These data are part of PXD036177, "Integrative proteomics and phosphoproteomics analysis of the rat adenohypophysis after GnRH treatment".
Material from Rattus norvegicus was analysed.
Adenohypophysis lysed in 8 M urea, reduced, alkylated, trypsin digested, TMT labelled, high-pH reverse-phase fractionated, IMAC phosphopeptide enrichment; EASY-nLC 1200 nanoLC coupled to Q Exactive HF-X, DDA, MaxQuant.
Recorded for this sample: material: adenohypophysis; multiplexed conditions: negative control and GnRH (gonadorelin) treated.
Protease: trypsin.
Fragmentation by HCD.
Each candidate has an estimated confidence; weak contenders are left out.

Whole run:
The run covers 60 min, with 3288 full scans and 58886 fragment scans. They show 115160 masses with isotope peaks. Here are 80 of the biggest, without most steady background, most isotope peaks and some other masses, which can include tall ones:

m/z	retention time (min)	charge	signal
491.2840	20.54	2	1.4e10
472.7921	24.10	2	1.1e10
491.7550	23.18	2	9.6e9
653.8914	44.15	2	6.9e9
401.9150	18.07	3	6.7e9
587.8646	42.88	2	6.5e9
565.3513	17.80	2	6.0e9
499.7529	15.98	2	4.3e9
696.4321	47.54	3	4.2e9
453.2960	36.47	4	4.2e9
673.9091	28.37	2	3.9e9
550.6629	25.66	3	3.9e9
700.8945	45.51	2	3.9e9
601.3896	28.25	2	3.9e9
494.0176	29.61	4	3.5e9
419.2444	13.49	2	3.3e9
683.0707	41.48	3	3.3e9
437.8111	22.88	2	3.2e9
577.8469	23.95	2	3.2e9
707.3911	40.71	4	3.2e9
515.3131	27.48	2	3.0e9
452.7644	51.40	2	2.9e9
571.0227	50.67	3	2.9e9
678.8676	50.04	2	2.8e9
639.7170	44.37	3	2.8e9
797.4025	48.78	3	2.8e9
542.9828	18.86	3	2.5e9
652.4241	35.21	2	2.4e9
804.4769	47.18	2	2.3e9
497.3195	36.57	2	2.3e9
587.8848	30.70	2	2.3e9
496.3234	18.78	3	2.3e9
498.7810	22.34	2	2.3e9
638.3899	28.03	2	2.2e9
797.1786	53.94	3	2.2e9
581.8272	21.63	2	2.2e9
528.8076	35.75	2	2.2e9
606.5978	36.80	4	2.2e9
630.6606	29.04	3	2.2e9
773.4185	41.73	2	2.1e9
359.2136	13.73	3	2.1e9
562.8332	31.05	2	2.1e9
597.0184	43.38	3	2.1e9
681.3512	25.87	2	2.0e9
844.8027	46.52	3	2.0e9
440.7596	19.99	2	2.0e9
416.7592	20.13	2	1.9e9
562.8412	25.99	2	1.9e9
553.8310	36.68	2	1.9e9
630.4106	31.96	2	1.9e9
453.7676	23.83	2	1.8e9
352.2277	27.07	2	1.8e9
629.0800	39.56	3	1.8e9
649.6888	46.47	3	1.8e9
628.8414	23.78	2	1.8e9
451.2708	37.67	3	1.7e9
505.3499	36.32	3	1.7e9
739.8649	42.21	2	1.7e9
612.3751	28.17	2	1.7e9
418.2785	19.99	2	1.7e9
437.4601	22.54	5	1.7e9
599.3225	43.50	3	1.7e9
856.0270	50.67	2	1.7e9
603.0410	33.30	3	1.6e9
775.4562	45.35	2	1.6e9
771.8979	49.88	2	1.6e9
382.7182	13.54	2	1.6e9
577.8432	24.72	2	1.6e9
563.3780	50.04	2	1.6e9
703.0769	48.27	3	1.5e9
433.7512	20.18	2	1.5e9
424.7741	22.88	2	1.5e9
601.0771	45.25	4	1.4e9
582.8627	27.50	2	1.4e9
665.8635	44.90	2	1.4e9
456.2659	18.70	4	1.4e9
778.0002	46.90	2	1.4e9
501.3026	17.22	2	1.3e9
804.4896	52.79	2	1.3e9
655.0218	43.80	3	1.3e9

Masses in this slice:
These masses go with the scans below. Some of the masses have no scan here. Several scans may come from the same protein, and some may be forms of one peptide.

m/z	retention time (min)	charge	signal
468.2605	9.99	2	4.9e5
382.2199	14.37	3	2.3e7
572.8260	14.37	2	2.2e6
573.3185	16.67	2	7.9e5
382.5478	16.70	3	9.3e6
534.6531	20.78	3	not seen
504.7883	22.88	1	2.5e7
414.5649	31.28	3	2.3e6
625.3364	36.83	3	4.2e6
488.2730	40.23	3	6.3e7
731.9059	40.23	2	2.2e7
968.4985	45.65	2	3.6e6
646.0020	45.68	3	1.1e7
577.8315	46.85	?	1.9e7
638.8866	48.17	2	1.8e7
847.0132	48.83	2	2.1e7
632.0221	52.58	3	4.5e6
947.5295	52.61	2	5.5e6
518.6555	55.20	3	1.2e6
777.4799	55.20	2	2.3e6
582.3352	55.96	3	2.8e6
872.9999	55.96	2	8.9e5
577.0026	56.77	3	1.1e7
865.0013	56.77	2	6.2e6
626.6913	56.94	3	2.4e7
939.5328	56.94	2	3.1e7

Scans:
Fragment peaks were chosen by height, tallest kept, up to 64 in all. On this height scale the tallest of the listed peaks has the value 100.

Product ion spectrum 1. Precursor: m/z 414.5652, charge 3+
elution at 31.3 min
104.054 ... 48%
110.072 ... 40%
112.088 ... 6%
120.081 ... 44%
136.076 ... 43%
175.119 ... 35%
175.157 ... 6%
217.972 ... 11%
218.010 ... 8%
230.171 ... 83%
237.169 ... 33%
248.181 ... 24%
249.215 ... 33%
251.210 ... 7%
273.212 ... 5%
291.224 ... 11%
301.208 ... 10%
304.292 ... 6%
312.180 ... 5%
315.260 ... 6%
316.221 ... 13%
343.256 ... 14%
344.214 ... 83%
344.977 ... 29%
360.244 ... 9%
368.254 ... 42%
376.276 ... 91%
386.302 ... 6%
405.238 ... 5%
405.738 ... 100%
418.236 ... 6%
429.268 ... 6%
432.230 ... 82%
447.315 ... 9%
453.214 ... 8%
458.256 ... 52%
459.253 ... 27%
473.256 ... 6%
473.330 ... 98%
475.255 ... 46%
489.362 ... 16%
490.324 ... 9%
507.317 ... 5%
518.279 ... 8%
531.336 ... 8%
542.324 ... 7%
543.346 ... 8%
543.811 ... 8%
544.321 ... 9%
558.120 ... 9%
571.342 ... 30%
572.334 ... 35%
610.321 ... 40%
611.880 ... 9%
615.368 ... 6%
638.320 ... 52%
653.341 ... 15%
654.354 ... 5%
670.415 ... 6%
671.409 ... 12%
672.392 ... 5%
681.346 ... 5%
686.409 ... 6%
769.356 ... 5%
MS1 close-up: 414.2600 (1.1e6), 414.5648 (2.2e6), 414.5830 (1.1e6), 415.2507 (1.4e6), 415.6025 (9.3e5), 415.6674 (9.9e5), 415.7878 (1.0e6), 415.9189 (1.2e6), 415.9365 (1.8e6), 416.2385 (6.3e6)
Peaks accounted for:
m/z 376.276: y1 +K(+229.16)
m/z 473.330: y2 +P
m/z 237.169: y2++
m/z 418.236: b2 +(+229.16)-GM
m/z 475.255: b3 +G
m/z 638.320: b4 +Y
m/z 769.356: b5 +M
m/z 610.321: a4
m/z 104.054: imm(M)
m/z 136.076: imm(Y)
m/z 230.171: whole tag
Assignment: (+229.16)-GMGYMPK(+229.16)
P(correct): 0.90
From: Coronin-1A (Coro1a, Q91ZN1)

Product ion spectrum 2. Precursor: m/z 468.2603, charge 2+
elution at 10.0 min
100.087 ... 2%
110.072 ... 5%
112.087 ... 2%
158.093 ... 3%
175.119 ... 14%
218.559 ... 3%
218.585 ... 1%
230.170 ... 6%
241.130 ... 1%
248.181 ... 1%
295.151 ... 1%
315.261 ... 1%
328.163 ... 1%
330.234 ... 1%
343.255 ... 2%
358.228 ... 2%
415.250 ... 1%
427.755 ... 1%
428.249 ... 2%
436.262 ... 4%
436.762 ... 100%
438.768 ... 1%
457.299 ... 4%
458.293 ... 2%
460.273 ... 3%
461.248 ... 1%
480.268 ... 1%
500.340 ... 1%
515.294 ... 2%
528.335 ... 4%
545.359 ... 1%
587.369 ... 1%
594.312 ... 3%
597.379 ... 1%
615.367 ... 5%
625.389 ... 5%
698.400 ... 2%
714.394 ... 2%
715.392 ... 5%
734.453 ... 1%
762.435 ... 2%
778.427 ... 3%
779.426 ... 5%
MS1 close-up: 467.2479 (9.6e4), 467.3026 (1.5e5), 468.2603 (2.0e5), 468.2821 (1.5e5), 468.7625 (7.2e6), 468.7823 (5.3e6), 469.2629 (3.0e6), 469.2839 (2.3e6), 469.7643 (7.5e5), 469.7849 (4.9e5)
Peaks accounted for: no assignments
Assignment: no confident match

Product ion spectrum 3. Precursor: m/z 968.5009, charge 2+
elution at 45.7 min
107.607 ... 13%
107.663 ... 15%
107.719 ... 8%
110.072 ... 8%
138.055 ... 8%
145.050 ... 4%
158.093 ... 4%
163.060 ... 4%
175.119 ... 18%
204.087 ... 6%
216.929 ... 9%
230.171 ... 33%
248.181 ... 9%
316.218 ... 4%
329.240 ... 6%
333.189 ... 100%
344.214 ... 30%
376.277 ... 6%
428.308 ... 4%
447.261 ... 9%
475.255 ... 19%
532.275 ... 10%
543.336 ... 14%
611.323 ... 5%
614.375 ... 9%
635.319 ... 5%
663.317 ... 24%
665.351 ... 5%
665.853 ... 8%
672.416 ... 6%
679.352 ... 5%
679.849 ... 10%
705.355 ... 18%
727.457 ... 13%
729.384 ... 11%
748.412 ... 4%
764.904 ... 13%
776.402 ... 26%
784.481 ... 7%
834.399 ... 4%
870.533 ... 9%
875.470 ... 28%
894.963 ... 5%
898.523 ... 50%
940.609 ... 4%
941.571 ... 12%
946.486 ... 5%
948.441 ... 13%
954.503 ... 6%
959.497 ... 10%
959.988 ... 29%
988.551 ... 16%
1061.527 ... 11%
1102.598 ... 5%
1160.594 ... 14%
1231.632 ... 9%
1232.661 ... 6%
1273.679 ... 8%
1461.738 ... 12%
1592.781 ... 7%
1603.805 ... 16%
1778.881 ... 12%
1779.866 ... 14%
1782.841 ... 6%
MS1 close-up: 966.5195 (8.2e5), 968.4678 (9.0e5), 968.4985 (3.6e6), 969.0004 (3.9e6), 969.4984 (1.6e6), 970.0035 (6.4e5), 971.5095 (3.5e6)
Peaks accounted for:
m/z 175.119: y1 +R
m/z 333.189: y3 +GT
m/z 705.355: y7
m/z 834.399: y8 +E
m/z 948.441: y9 +N
m/z 1061.527: y10 +I
m/z 1160.594: y11 +V
m/z 1273.679: y12 +I
m/z 1461.738: y14 +GM
m/z 1592.781: y15 +M
m/z 344.214: b1 +(+229.16)-N
m/z 475.255: b2 +M
m/z 532.275: b3 +G
m/z 663.317: b4 +M
m/z 776.402: b5 +I
m/z 875.470: b6 +V
m/z 988.551: b7 +I
m/z 1102.598: b8 +N
m/z 1231.632: b9 +E
m/z 1603.805: b13
m/z 158.093: y1-NH3
m/z 316.218: a1
m/z 447.261: a2
m/z 635.319: a4
m/z 748.412: a5
m/z 959.497: precursor-H2O++
m/z 959.988: precursor-NH3++
m/z 230.171: whole tag
Assignment: (+229.16)-NMGMIVINEGSLDGTR
P(correct): 0.99
From: Phospholipid-transporting ATPase (Atp8a1, A6JDA0)

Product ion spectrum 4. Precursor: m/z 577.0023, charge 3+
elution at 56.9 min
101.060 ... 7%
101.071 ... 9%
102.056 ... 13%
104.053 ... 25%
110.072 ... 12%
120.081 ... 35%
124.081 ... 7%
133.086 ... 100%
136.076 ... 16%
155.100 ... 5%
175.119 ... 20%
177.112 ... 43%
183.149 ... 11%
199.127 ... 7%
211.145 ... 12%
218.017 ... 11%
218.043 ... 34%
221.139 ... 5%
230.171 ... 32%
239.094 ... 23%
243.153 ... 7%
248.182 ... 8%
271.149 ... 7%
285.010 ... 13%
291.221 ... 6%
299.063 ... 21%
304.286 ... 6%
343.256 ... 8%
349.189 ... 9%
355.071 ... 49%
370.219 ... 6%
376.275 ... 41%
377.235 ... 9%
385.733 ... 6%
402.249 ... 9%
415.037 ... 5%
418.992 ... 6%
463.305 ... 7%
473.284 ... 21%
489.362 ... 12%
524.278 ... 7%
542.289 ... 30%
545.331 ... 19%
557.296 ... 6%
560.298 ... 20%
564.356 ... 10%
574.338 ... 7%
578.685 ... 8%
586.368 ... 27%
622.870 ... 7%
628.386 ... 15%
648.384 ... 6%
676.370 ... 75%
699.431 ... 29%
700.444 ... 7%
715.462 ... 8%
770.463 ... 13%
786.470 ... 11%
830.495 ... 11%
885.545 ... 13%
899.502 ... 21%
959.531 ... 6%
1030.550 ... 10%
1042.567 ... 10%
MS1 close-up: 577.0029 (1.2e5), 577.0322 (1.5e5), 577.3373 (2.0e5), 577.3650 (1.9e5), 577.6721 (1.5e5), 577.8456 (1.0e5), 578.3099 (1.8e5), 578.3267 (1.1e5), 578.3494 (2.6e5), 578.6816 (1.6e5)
Peaks accounted for:
m/z 175.119: y1 +R
m/z 402.249: y3 +NL
m/z 473.284: y4 +A
m/z 586.368: y5 +L
m/z 830.495: y7 +ML
m/z 959.531: y8 +E
m/z 628.386: b4
m/z 699.431: b5 +A
m/z 770.463: b6 +A
m/z 899.502: b7 +E
m/z 1030.550: b8 +M
m/z 102.056: imm(E)
m/z 104.053: imm(M)
m/z 230.171: whole tag
Assignment: (+229.16)-VGIEAAEMLLANLR
P(correct): 0.99
From: RNA 3'-terminal phosphate cyclase (Rtca, A0A8I6AF49)

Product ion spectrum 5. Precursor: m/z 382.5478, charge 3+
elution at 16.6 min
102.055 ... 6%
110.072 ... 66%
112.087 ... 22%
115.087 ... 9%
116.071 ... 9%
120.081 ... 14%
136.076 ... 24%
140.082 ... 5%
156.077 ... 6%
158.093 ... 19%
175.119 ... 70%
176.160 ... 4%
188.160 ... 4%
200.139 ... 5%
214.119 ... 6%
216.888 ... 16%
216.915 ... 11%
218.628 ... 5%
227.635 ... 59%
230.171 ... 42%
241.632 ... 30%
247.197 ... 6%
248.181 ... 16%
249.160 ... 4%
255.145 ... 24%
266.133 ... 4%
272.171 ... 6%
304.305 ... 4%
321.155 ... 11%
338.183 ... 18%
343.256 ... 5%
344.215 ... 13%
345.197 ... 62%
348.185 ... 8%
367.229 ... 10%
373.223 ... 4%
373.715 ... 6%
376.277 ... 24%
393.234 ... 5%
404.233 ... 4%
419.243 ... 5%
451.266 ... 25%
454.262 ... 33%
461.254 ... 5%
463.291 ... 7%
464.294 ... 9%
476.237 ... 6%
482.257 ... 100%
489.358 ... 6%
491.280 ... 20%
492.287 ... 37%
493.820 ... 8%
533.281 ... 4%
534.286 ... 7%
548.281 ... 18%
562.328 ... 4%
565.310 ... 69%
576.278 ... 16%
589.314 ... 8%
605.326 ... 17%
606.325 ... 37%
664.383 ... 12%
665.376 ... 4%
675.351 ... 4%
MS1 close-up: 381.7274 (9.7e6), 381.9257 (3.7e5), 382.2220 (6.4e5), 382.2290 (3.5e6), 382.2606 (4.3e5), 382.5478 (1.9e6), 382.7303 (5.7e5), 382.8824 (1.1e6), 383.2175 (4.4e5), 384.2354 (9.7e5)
Peaks accounted for:
m/z 175.119: y1 +R
m/z 338.183: y2 +Y
m/z 451.266: y3 +L
m/z 565.310: y4 +N
m/z 664.383: y5 +V
m/z 345.197: b1 +(+229.16)-N(+0.98)
m/z 482.257: b2 +H
m/z 241.632: b2++
m/z 348.185: b4++ +VN
m/z 158.093: y1-NH3
m/z 321.155: y2-NH3
m/z 548.281: y4-NH3
m/z 454.262: a2
m/z 214.119: internal VN
m/z 110.072: imm(H)
m/z 112.087: imm(R-NH3)
m/z 136.076: imm(Y)
m/z 230.171: whole tag
Assignment: (+229.16)-N(+0.98)HVNLYR
P(correct): 0.98
From: Phospholipid-transporting ATPase (Atp8a1, A6JDA0)

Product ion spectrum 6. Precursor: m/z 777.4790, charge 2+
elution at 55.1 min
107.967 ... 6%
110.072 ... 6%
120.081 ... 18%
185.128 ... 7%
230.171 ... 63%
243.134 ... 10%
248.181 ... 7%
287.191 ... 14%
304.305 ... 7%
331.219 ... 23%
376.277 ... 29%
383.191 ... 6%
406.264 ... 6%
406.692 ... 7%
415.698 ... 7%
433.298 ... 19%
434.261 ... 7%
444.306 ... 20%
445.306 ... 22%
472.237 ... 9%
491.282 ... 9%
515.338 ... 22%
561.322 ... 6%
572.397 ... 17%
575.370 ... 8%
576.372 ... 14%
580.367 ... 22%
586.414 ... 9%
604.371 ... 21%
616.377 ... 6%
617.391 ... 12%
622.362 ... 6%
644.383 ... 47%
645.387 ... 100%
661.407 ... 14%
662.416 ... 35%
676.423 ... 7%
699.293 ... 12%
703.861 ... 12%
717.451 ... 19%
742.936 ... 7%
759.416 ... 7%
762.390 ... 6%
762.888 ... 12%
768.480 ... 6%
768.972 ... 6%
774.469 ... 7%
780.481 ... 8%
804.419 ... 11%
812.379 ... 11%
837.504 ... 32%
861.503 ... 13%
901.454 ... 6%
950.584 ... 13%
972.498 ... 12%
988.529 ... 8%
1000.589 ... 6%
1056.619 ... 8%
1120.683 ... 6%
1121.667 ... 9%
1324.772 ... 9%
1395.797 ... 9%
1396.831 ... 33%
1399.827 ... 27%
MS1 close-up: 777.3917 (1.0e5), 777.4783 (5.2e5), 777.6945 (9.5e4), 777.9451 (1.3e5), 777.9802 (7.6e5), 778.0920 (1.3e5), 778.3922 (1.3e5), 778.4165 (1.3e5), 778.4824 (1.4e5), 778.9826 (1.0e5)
Peaks accounted for:
m/z 376.277: y1 +K(+229.16)
m/z 433.298: y2 +G
m/z 580.367: y3 +F
m/z 780.481: y5 +SI
m/z 837.504: y6 +G
m/z 950.584: y7 +L
m/z 1120.683: y9 +GL
m/z 287.191: b1 +(+229.16)-G
m/z 434.261: b2 +F
m/z 491.282: b3 +G
m/z 604.371: b4 +L
m/z 717.451: b5 +L
m/z 774.469: b6 +G
m/z 861.503: b7 +S
m/z 1121.667: b9 +IF
m/z 676.423: y4-NH3
m/z 406.264: a2
m/z 576.372: a4
m/z 768.480: precursor-H2O++
m/z 768.972: precursor-NH3++
m/z 120.081: imm(F)
m/z 230.171: whole tag
Assignment: (+229.16)-GFGLLGSIFGK(+229.16)
P(correct): 0.99
From: Vitamin K epoxide reductase complex subunit 1-like protein 1 (Vkorc1l1, Q6TEK3)

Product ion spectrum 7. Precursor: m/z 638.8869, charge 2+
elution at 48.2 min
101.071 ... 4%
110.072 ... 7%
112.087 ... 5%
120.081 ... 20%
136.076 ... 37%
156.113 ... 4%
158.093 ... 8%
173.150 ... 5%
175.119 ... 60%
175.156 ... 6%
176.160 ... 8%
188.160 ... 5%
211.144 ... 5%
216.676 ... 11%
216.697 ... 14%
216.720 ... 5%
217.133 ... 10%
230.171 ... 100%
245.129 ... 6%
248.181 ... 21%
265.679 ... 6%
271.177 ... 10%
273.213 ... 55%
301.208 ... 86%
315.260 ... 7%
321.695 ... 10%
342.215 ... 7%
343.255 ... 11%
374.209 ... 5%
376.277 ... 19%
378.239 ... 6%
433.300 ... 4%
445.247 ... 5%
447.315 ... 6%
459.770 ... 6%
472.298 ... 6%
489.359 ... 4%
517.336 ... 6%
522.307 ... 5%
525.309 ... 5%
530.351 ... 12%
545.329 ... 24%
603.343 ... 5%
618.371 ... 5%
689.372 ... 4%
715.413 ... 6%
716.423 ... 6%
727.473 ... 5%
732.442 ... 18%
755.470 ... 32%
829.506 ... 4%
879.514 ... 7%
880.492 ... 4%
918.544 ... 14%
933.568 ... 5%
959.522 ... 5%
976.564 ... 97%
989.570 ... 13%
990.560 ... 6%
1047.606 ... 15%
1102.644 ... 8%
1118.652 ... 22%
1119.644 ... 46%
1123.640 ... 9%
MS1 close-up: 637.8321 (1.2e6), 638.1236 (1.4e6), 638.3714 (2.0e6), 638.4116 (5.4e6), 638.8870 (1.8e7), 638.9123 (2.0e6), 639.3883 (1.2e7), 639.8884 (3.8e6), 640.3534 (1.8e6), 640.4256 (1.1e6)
Peaks accounted for:
m/z 175.119: y1 +R
m/z 522.307: y4 +YAL
m/z 732.442: y6 +PL
m/z 879.514: y7 +F
m/z 976.564: y8 +P
m/z 301.208: b1 +(+229.16)-A
m/z 545.329: b3 +PF
m/z 755.470: b5 +PL
m/z 989.570: b7 +YA
m/z 1102.644: b8 +L
m/z 158.093: y1-NH3
m/z 271.177: y2-NH3
m/z 342.215: y3-NH3
m/z 715.413: y6-NH3
m/z 273.213: a1
m/z 517.336: a3
m/z 727.473: a5
m/z 211.144: internal PL
m/z 217.133: internal PF-CO
m/z 245.129: internal PF
m/z 374.209: internal PLY
m/z 445.247: internal PLYA
m/z 689.372: internal PFPLYA
m/z 112.087: imm(R-NH3)
m/z 120.081: imm(F)
m/z 136.076: imm(Y)
m/z 230.171: whole tag
Assignment: (+229.16)-APFPLYALR
P(correct): 0.99
From: Guanine nucleotide-exchange factor SEC12 (Preb, Q9WTV0)

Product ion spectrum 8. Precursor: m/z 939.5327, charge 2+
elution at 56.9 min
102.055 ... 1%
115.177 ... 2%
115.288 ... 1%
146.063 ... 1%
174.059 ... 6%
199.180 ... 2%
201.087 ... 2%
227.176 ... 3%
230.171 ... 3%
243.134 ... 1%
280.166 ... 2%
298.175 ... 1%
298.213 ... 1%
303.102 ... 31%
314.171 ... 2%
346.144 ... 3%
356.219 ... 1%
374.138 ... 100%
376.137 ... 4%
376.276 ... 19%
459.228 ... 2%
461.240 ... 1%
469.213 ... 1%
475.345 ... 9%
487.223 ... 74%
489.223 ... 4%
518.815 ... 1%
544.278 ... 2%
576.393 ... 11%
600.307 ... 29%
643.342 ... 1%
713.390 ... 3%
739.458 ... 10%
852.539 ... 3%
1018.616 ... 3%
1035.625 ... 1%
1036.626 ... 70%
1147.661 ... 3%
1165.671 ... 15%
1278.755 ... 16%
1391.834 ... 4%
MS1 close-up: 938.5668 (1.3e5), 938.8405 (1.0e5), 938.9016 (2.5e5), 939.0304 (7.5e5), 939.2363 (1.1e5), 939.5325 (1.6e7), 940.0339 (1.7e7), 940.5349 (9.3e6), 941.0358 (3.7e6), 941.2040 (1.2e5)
Peaks accounted for:
m/z 376.276: y1 +K(+229.16)
m/z 475.345: y2 +V
m/z 576.393: y3 +T
m/z 739.458: y4 +Y
m/z 852.539: y5 +L
m/z 1036.626: y7 +PS
m/z 518.815: y7++
m/z 1165.671: y8 +E
m/z 1278.755: y9 +L
m/z 1391.834: y10 +I
m/z 174.059: b1 +(+42.01)-M
m/z 303.102: b2 +E
m/z 374.138: b3 +A
m/z 487.223: b4 +L
m/z 600.307: b5 +I
m/z 713.390: b6 +L
m/z 1018.616: y7-H2O
m/z 1147.661: y8-H2O
m/z 469.213: b4-H2O
m/z 146.063: a1
m/z 346.144: a3
m/z 459.228: a4
m/z 199.180: internal LI-CO
m/z 201.087: internal EA
m/z 227.176: internal LI
m/z 243.134: internal LE
m/z 280.166: internal PSL-H2O
m/z 298.175: internal PSL
m/z 298.213: internal ALI
m/z 314.171: internal EAL
m/z 356.219: internal ILE
m/z 461.240: internal PSLY
m/z 102.055: imm(E)
m/z 230.171: whole tag
Assignment: (+42.01)-MEALILEPSLYTVK(+229.16)
P(correct): 0.99
From: Coatomer subunit zeta (Copz1, A0A8I6A7F9)

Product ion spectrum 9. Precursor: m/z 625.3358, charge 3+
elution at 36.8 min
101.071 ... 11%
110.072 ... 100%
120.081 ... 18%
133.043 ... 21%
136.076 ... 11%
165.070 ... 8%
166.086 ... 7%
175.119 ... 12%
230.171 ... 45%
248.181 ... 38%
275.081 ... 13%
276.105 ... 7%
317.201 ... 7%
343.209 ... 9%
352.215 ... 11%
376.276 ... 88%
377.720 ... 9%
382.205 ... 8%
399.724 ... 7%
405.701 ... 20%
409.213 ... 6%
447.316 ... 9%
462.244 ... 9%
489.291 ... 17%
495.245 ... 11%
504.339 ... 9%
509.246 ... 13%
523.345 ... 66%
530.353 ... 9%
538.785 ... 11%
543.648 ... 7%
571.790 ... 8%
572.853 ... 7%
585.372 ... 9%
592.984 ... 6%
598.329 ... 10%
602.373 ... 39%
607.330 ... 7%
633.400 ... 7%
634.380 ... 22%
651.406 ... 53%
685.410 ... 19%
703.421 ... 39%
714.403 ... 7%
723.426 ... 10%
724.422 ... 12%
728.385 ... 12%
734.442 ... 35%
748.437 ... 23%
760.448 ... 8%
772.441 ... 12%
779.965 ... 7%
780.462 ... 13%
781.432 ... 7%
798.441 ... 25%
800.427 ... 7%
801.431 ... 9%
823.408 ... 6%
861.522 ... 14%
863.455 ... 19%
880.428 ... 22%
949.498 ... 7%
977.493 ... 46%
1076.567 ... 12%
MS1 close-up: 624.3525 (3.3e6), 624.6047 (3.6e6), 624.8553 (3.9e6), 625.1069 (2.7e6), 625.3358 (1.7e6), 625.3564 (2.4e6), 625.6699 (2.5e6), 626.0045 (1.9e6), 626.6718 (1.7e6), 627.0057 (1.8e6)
Peaks accounted for:
m/z 376.276: y1 +K(+229.16)
m/z 523.345: y2 +F
m/z 651.406: y3 +Q
m/z 798.441: y4 +M(+15.99)
m/z 399.724: y4++
m/z 489.291: b3 +(+229.16)-TGT
m/z 602.373: b4 +L
m/z 703.421: b5 +T
m/z 863.455: b6 +C(+57.02)
m/z 977.493: b7 +N
m/z 1076.567: b8 +V
m/z 634.380: y3-NH3
m/z 734.442: y4-CH4SO
m/z 685.410: b5-H2O
m/z 949.498: a7
m/z 275.081: internal C(+57.02)N
m/z 276.105: internal M(+15.99)Q
m/z 101.071: imm(Q)
m/z 120.081: imm(F)
m/z 133.043: imm(C(cam))
m/z 230.171: whole tag
Assignment: (+229.16)-TGTLTC(+57.02)NVM(+15.99)QFK(+229.16)
P(correct): 0.99
From: Phospholipid-transporting ATPase (Atp8a1, A6JDA0)

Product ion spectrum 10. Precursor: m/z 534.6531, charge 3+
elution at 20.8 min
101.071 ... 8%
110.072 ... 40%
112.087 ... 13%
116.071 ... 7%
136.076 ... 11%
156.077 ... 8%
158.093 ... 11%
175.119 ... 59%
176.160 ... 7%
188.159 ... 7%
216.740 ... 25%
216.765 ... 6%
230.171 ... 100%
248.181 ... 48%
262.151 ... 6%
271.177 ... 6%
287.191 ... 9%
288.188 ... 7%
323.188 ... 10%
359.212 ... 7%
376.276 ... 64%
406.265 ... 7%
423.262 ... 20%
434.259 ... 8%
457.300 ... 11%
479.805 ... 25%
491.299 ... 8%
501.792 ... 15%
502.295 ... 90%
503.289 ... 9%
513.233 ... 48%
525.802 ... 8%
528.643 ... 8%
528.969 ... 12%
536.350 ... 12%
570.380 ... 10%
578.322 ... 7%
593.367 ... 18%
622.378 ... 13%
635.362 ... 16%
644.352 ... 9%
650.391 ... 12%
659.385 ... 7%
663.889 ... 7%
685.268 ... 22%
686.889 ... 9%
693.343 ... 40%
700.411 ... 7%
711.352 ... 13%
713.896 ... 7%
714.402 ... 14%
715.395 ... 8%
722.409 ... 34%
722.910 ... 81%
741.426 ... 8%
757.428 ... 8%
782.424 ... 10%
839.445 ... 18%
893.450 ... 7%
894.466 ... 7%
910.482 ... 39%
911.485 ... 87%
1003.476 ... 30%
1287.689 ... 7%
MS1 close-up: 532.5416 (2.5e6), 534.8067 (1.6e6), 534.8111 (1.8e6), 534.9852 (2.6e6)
Peaks accounted for:
m/z 175.119: y1 +R
m/z 644.352: y5
m/z 757.428: y6 +L
m/z 622.378: y8++ +K(+229.16)E
m/z 359.212: b1 +(+229.16)-E
m/z 423.262: b3++ +K(+229.16)E
m/z 479.805: b4++ +L
m/z 536.350: b5++ +L
m/z 593.367: b6++ +N
m/z 650.391: b7++ +N
m/z 158.093: y1-NH3
m/z 528.643: precursor-H2O+++
m/z 528.969: precursor-NH3+++
m/z 101.071: imm(Q)
m/z 112.087: imm(R-NH3)
m/z 230.171: whole tag
Assignment: (+229.16)-EK(+229.16)ELLNNQR
P(correct): 0.99
From: SH3 and PX domain-containing protein 2B (Sh3pxd2b, M0RCP2)

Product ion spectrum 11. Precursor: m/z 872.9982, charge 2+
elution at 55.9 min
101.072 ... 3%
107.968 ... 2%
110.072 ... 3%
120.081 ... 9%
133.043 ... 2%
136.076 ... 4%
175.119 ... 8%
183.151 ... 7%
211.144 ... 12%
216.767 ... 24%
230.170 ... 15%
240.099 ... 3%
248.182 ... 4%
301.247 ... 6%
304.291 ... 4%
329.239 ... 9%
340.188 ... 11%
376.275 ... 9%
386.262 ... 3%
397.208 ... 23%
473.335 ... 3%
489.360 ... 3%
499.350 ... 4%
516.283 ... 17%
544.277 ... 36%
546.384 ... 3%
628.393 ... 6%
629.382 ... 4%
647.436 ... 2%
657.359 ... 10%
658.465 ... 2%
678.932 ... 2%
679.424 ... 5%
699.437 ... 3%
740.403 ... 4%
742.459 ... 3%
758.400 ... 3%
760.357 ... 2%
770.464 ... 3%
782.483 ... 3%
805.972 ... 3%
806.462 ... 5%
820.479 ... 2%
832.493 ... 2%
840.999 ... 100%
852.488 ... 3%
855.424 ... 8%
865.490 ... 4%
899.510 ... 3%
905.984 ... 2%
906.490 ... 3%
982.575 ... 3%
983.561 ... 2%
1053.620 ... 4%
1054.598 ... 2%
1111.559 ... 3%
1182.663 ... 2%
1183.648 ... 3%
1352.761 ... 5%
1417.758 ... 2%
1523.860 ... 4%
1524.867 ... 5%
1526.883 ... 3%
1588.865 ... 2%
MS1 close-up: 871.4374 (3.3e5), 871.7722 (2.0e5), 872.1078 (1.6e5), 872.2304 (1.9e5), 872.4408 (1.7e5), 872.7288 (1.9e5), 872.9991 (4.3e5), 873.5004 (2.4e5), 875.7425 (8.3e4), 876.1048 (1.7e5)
Against scan 4, the neutral mass is about 16.00 Da heavier. The peaks in common include scan 4's b4, b5, b6, b7 and y1.
Peaks accounted for:
m/z 175.119: y1 +R
m/z 329.239: b1 +(+229.16)-V
m/z 386.262: b2 +G
m/z 499.350: b3 +I
m/z 628.393: b4 +E
m/z 699.437: b5 +A
m/z 770.464: b6 +A
m/z 899.510: b7 +E
m/z 982.575: y9-CH4SO
m/z 1352.761: y13-CH4SO
m/z 301.247: a1
m/z 840.999: precursor-CH4SO++
m/z 230.170: whole tag
Assignment: (+229.16)-VGIEAAEM(+15.99)LLANLR
P(correct): 0.90
From: RNA 3'-terminal phosphate cyclase (Rtca, A0A8I6AF49)

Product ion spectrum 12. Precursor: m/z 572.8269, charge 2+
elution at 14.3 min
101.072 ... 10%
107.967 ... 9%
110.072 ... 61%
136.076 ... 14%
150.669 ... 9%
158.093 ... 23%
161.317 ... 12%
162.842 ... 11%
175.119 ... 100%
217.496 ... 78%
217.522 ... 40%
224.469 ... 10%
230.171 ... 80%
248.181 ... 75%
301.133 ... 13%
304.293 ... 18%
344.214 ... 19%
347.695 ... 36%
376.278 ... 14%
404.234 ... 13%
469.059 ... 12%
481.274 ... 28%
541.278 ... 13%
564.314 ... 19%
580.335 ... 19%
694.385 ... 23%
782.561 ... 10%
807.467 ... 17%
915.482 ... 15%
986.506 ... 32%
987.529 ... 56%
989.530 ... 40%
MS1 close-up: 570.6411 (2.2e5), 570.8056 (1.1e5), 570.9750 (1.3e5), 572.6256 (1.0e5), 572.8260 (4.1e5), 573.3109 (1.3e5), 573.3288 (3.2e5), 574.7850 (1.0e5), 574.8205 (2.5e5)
Compared with scan 5, this peptide measures about 0.98 Da lighter. The peaks in common include scan 5's y1. Shifted by that mass, divided by the ion's charge: scan 5's b1 to 344.214, b2 to 481.274, b4++ to 347.695.
Peaks accounted for:
m/z 175.119: y1 +R
m/z 344.214: b1 +(+229.16)-N
m/z 481.274: b2 +H
m/z 580.335: b3 +V
m/z 694.385: b4 +N
m/z 347.695: b4++
m/z 807.467: b5 +L
m/z 404.234: b5++
m/z 158.093: y1-NH3
m/z 564.314: precursor-NH3++
m/z 110.072: imm(H)
m/z 136.076: imm(Y)
m/z 230.171: whole tag
Assignment: (+229.16)-NHVNLYR
P(correct): 0.98
From: Phospholipid-transporting ATPase (Atp8a1, A6JDA0)

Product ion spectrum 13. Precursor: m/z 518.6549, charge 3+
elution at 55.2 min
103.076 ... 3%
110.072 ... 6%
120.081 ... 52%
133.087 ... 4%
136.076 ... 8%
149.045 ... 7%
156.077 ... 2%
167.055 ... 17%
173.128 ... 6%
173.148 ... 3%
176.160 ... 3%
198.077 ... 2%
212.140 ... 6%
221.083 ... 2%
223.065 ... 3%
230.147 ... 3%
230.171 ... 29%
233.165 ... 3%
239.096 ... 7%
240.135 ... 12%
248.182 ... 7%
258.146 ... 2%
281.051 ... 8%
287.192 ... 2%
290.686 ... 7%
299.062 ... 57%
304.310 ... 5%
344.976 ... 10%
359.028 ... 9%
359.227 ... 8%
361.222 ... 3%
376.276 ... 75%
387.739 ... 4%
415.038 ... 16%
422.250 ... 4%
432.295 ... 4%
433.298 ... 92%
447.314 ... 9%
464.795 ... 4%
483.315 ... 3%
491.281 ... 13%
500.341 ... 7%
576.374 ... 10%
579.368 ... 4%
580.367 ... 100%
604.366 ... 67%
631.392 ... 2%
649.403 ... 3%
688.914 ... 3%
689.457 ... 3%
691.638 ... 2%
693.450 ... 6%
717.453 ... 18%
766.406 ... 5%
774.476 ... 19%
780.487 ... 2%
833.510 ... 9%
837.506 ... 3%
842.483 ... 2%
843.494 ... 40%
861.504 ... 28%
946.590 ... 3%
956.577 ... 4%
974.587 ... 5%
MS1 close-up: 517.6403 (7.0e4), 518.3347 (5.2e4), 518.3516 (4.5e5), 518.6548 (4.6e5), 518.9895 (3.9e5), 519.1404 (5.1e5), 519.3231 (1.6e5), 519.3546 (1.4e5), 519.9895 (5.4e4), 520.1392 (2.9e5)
The same neutral mass as scan 6, at another charge and at about the same time. The peaks in common include scan 6's b5, b6, b7, y1, y2, y3, y5 and y6.
Peaks accounted for:
m/z 376.276: y1 +K(+229.16)
m/z 433.298: y2 +G
m/z 580.367: y3 +F
m/z 290.686: y3++
m/z 693.450: y4 +I
m/z 780.487: y5 +S
m/z 837.506: y6 +G
m/z 287.192: b1 +(+229.16)-G
m/z 491.281: b3 +FG
m/z 604.366: b4 +L
m/z 717.453: b5 +L
m/z 774.476: b6 +G
m/z 861.504: b7 +S
m/z 974.587: b8 +I
m/z 843.494: b7-H2O
m/z 956.577: b8-H2O
m/z 576.374: a4
m/z 689.457: a5
m/z 833.510: a7
m/z 946.590: a8
m/z 240.135: internal LGS-H2O
m/z 258.146: internal LGS
m/z 120.081: imm(F)
m/z 230.171: whole tag
Assignment: (+229.16)-GFGLLGSIFGK(+229.16)
P(correct): 0.99
From: Vitamin K epoxide reductase complex subunit 1-like protein 1 (Vkorc1l1, Q6TEK3)

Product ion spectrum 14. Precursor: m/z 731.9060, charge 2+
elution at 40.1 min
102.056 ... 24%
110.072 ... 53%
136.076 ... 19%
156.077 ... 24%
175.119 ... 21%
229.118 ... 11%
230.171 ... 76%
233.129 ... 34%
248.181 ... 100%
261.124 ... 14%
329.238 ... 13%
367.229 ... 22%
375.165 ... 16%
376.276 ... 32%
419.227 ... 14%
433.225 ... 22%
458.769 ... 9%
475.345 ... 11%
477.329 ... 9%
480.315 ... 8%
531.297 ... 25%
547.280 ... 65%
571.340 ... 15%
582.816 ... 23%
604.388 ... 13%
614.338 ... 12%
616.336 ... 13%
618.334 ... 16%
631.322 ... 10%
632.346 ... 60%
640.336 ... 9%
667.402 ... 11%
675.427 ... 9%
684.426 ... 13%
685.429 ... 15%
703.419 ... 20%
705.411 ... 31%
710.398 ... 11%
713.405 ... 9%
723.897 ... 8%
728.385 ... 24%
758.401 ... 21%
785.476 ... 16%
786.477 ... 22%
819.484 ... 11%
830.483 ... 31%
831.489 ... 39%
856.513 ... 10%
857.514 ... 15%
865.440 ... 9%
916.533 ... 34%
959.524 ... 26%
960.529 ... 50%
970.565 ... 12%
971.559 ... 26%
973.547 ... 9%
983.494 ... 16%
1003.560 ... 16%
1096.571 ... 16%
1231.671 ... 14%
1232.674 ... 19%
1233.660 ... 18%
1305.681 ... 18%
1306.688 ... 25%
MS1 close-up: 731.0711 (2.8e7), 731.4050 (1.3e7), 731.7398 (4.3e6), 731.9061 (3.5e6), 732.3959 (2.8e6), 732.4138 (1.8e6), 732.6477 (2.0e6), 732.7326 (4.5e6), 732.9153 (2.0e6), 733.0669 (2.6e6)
Peaks accounted for:
m/z 175.119: y1 +R
m/z 705.411: y6
m/z 983.494: y8 +YD
m/z 1096.571: y9 +L
m/z 367.229: b1 +(+229.16)-H
m/z 480.315: b2 +L
m/z 758.401: b4 +YD
m/z 110.072: imm(H)
m/z 136.076: imm(Y)
m/z 230.171: whole tag
Assignment: (+229.16)-HLYDFVGNIR
P(correct): 0.90
From: Phospholipid-transporting ATPase (Atp8a1, A6JDA0)

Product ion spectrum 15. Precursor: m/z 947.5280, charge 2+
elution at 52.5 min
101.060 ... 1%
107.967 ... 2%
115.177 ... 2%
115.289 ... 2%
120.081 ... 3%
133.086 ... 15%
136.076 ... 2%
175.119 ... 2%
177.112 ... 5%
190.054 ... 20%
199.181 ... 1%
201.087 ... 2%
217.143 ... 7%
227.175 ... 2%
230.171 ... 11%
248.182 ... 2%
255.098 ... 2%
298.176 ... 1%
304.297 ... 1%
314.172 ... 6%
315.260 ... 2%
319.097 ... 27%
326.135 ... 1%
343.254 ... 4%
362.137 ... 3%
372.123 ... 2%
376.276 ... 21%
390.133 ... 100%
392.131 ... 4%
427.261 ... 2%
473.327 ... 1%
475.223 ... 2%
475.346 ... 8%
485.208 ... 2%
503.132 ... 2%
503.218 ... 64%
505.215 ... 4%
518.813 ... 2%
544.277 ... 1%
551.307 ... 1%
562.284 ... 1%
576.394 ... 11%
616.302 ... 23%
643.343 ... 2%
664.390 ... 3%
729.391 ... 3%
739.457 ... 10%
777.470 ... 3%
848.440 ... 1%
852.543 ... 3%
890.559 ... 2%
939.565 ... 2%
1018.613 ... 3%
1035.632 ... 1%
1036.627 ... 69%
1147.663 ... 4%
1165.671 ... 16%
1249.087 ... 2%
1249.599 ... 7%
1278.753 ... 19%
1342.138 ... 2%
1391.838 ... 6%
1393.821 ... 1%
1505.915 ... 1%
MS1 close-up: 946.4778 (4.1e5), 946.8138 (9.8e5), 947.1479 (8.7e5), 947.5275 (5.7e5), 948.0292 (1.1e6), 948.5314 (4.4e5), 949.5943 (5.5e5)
Against scan 8, the neutral mass is about 15.99 Da heavier. The peaks in common include scan 8's y3, y4, y5, y7, y7++, y8, y9 and y10. Shifted by that mass: that scan's b1 to 190.054, b2 to 319.097, b3 to 390.133, b4 to 503.218, b5 to 616.302.
Peaks accounted for:
m/z 376.276: y1 +K(+229.16)
m/z 475.346: y2 +V
m/z 576.394: y3 +T
m/z 739.457: y4 +Y
m/z 852.543: y5 +L
m/z 939.565: y6 +S
m/z 1036.627: y7 +P
m/z 518.813: y7++
m/z 1165.671: y8 +E
m/z 1278.753: y9 +L
m/z 1391.838: y10 +I
m/z 190.054: b1 +(+42.01)-M(+15.99)
m/z 319.097: b2 +E
m/z 390.133: b3 +A
m/z 503.218: b4 +L
m/z 616.302: b5 +I
m/z 729.391: b6 +L
m/z 1018.613: y7-H2O
m/z 1147.663: y8-H2O
m/z 255.098: b2-CH4SO
m/z 326.135: b3-CH4SO
m/z 372.123: b3-H2O
m/z 485.208: b4-H2O
m/z 362.137: a3
m/z 475.223: a4
m/z 199.181: internal LI-CO
m/z 201.087: internal EA
m/z 227.175: internal LI
m/z 298.176: internal PSL
m/z 314.172: internal EAL
m/z 562.284: internal PSLYT
m/z 136.076: imm(Y)
m/z 230.171: whole tag
Assignment: (+42.01)-M(+15.99)EALILEPSLYTVK(+229.16)
P(correct): 0.99
From: Coatomer subunit zeta (Copz1, A0A8I6A7F9)

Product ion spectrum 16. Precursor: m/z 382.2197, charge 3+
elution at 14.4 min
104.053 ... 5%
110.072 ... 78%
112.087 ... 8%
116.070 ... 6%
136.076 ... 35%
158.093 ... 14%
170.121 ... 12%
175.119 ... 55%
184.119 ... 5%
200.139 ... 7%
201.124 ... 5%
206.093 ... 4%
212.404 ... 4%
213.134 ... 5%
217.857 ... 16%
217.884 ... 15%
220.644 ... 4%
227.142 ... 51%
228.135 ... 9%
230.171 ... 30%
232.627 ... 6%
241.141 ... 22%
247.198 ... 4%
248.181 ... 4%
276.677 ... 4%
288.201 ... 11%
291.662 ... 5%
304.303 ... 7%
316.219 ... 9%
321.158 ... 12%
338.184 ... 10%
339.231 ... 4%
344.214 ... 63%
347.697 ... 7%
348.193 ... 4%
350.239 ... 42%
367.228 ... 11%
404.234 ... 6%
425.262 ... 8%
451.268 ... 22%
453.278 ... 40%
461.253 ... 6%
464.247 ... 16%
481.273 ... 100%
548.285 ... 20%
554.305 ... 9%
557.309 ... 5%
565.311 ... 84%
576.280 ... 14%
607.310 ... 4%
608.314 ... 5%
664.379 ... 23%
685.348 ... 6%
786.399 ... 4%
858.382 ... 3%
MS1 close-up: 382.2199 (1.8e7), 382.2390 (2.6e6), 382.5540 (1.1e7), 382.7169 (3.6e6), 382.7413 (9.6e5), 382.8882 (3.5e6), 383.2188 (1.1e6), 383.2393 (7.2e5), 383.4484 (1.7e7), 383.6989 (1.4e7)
Same neutral mass as scan 12, in a different charge state and at about the same time. Recurring here: scan 12's b1, b2, b4++, b5++ and y1.
Peaks accounted for:
m/z 175.119: y1 +R
m/z 338.184: y2 +Y
m/z 451.268: y3 +L
m/z 565.311: y4 +N
m/z 664.379: y5 +V
m/z 344.214: b1 +(+229.16)-N
m/z 481.273: b2 +H
m/z 241.141: b2++
m/z 347.697: b4++ +VN
m/z 404.234: b5++ +L
m/z 158.093: y1-NH3
m/z 321.158: y2-NH3
m/z 548.285: y4-NH3
m/z 464.247: b2-NH3
m/z 232.627: b2-NH3++
m/z 316.219: a1
m/z 453.278: a2
m/z 200.139: internal NL-CO
m/z 228.135: internal NL
m/z 110.072: imm(H)
m/z 112.087: imm(R-NH3)
m/z 136.076: imm(Y)
m/z 230.171: whole tag
Assignment: (+229.16)-NHVNLYR
P(correct): 0.99
From: Phospholipid-transporting ATPase (Atp8a1, A6JDA0)

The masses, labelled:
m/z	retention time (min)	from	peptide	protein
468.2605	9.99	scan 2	unlabelled	-
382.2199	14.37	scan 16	(+229.16)-NHVNLYR	Atp8a1
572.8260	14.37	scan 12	(+229.16)-NHVNLYR	Atp8a1
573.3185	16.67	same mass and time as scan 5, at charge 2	(+229.16)-N(+0.98)HVNLYR	Atp8a1
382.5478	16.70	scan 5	(+229.16)-N(+0.98)HVNLYR	Atp8a1
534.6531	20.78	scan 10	(+229.16)-EK(+229.16)ELLNNQR	Sh3pxd2b
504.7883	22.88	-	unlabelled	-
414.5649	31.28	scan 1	(+229.16)-GMGYMPK(+229.16)	Coro1a
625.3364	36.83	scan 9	(+229.16)-TGTLTC(+57.02)NVM(+15.99)QFK(+229.16)	Atp8a1
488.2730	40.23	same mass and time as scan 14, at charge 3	(+229.16)-HLYDFVGNIR	Atp8a1
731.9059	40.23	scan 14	(+229.16)-HLYDFVGNIR	Atp8a1
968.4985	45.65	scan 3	(+229.16)-NMGMIVINEGSLDGTR	Atp8a1
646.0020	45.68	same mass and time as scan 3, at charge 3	(+229.16)-NMGMIVINEGSLDGTR	Atp8a1
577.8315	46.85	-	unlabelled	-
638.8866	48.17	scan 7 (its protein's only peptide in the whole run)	(+229.16)-APFPLYALR	Preb (rests on one peptide)
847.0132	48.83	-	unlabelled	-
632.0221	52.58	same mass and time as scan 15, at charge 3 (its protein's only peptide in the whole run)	(+42.01)-M(+15.99)EALILEPSLYTVK(+229.16)	Copz1 (rests on one peptide)
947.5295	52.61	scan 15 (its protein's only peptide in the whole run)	(+42.01)-M(+15.99)EALILEPSLYTVK(+229.16)	Copz1 (rests on one peptide)
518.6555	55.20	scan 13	(+229.16)-GFGLLGSIFGK(+229.16)	Vkorc1l1
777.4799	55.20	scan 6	(+229.16)-GFGLLGSIFGK(+229.16)	Vkorc1l1
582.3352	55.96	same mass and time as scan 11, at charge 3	(+229.16)-VGIEAAEM(+15.99)LLANLR	Rtca
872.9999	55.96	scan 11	(+229.16)-VGIEAAEM(+15.99)LLANLR	Rtca
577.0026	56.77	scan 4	(+229.16)-VGIEAAEMLLANLR	Rtca
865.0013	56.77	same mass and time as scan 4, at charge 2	(+229.16)-VGIEAAEMLLANLR	Rtca
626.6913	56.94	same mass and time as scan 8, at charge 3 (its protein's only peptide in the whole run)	(+42.01)-MEALILEPSLYTVK(+229.16)	Copz1 (rests on one peptide)
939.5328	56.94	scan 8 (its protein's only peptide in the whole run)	(+42.01)-MEALILEPSLYTVK(+229.16)	Copz1 (rests on one peptide)

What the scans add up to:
- Scans 3, 5, 9, 12, 14 and 16: 4 peptides of Phospholipid-transporting ATPase (Atp8a1, A6JDA0). These scans cover residues 227-236, 411-422, 690-705 and 1041-1047 of its 1088 residues.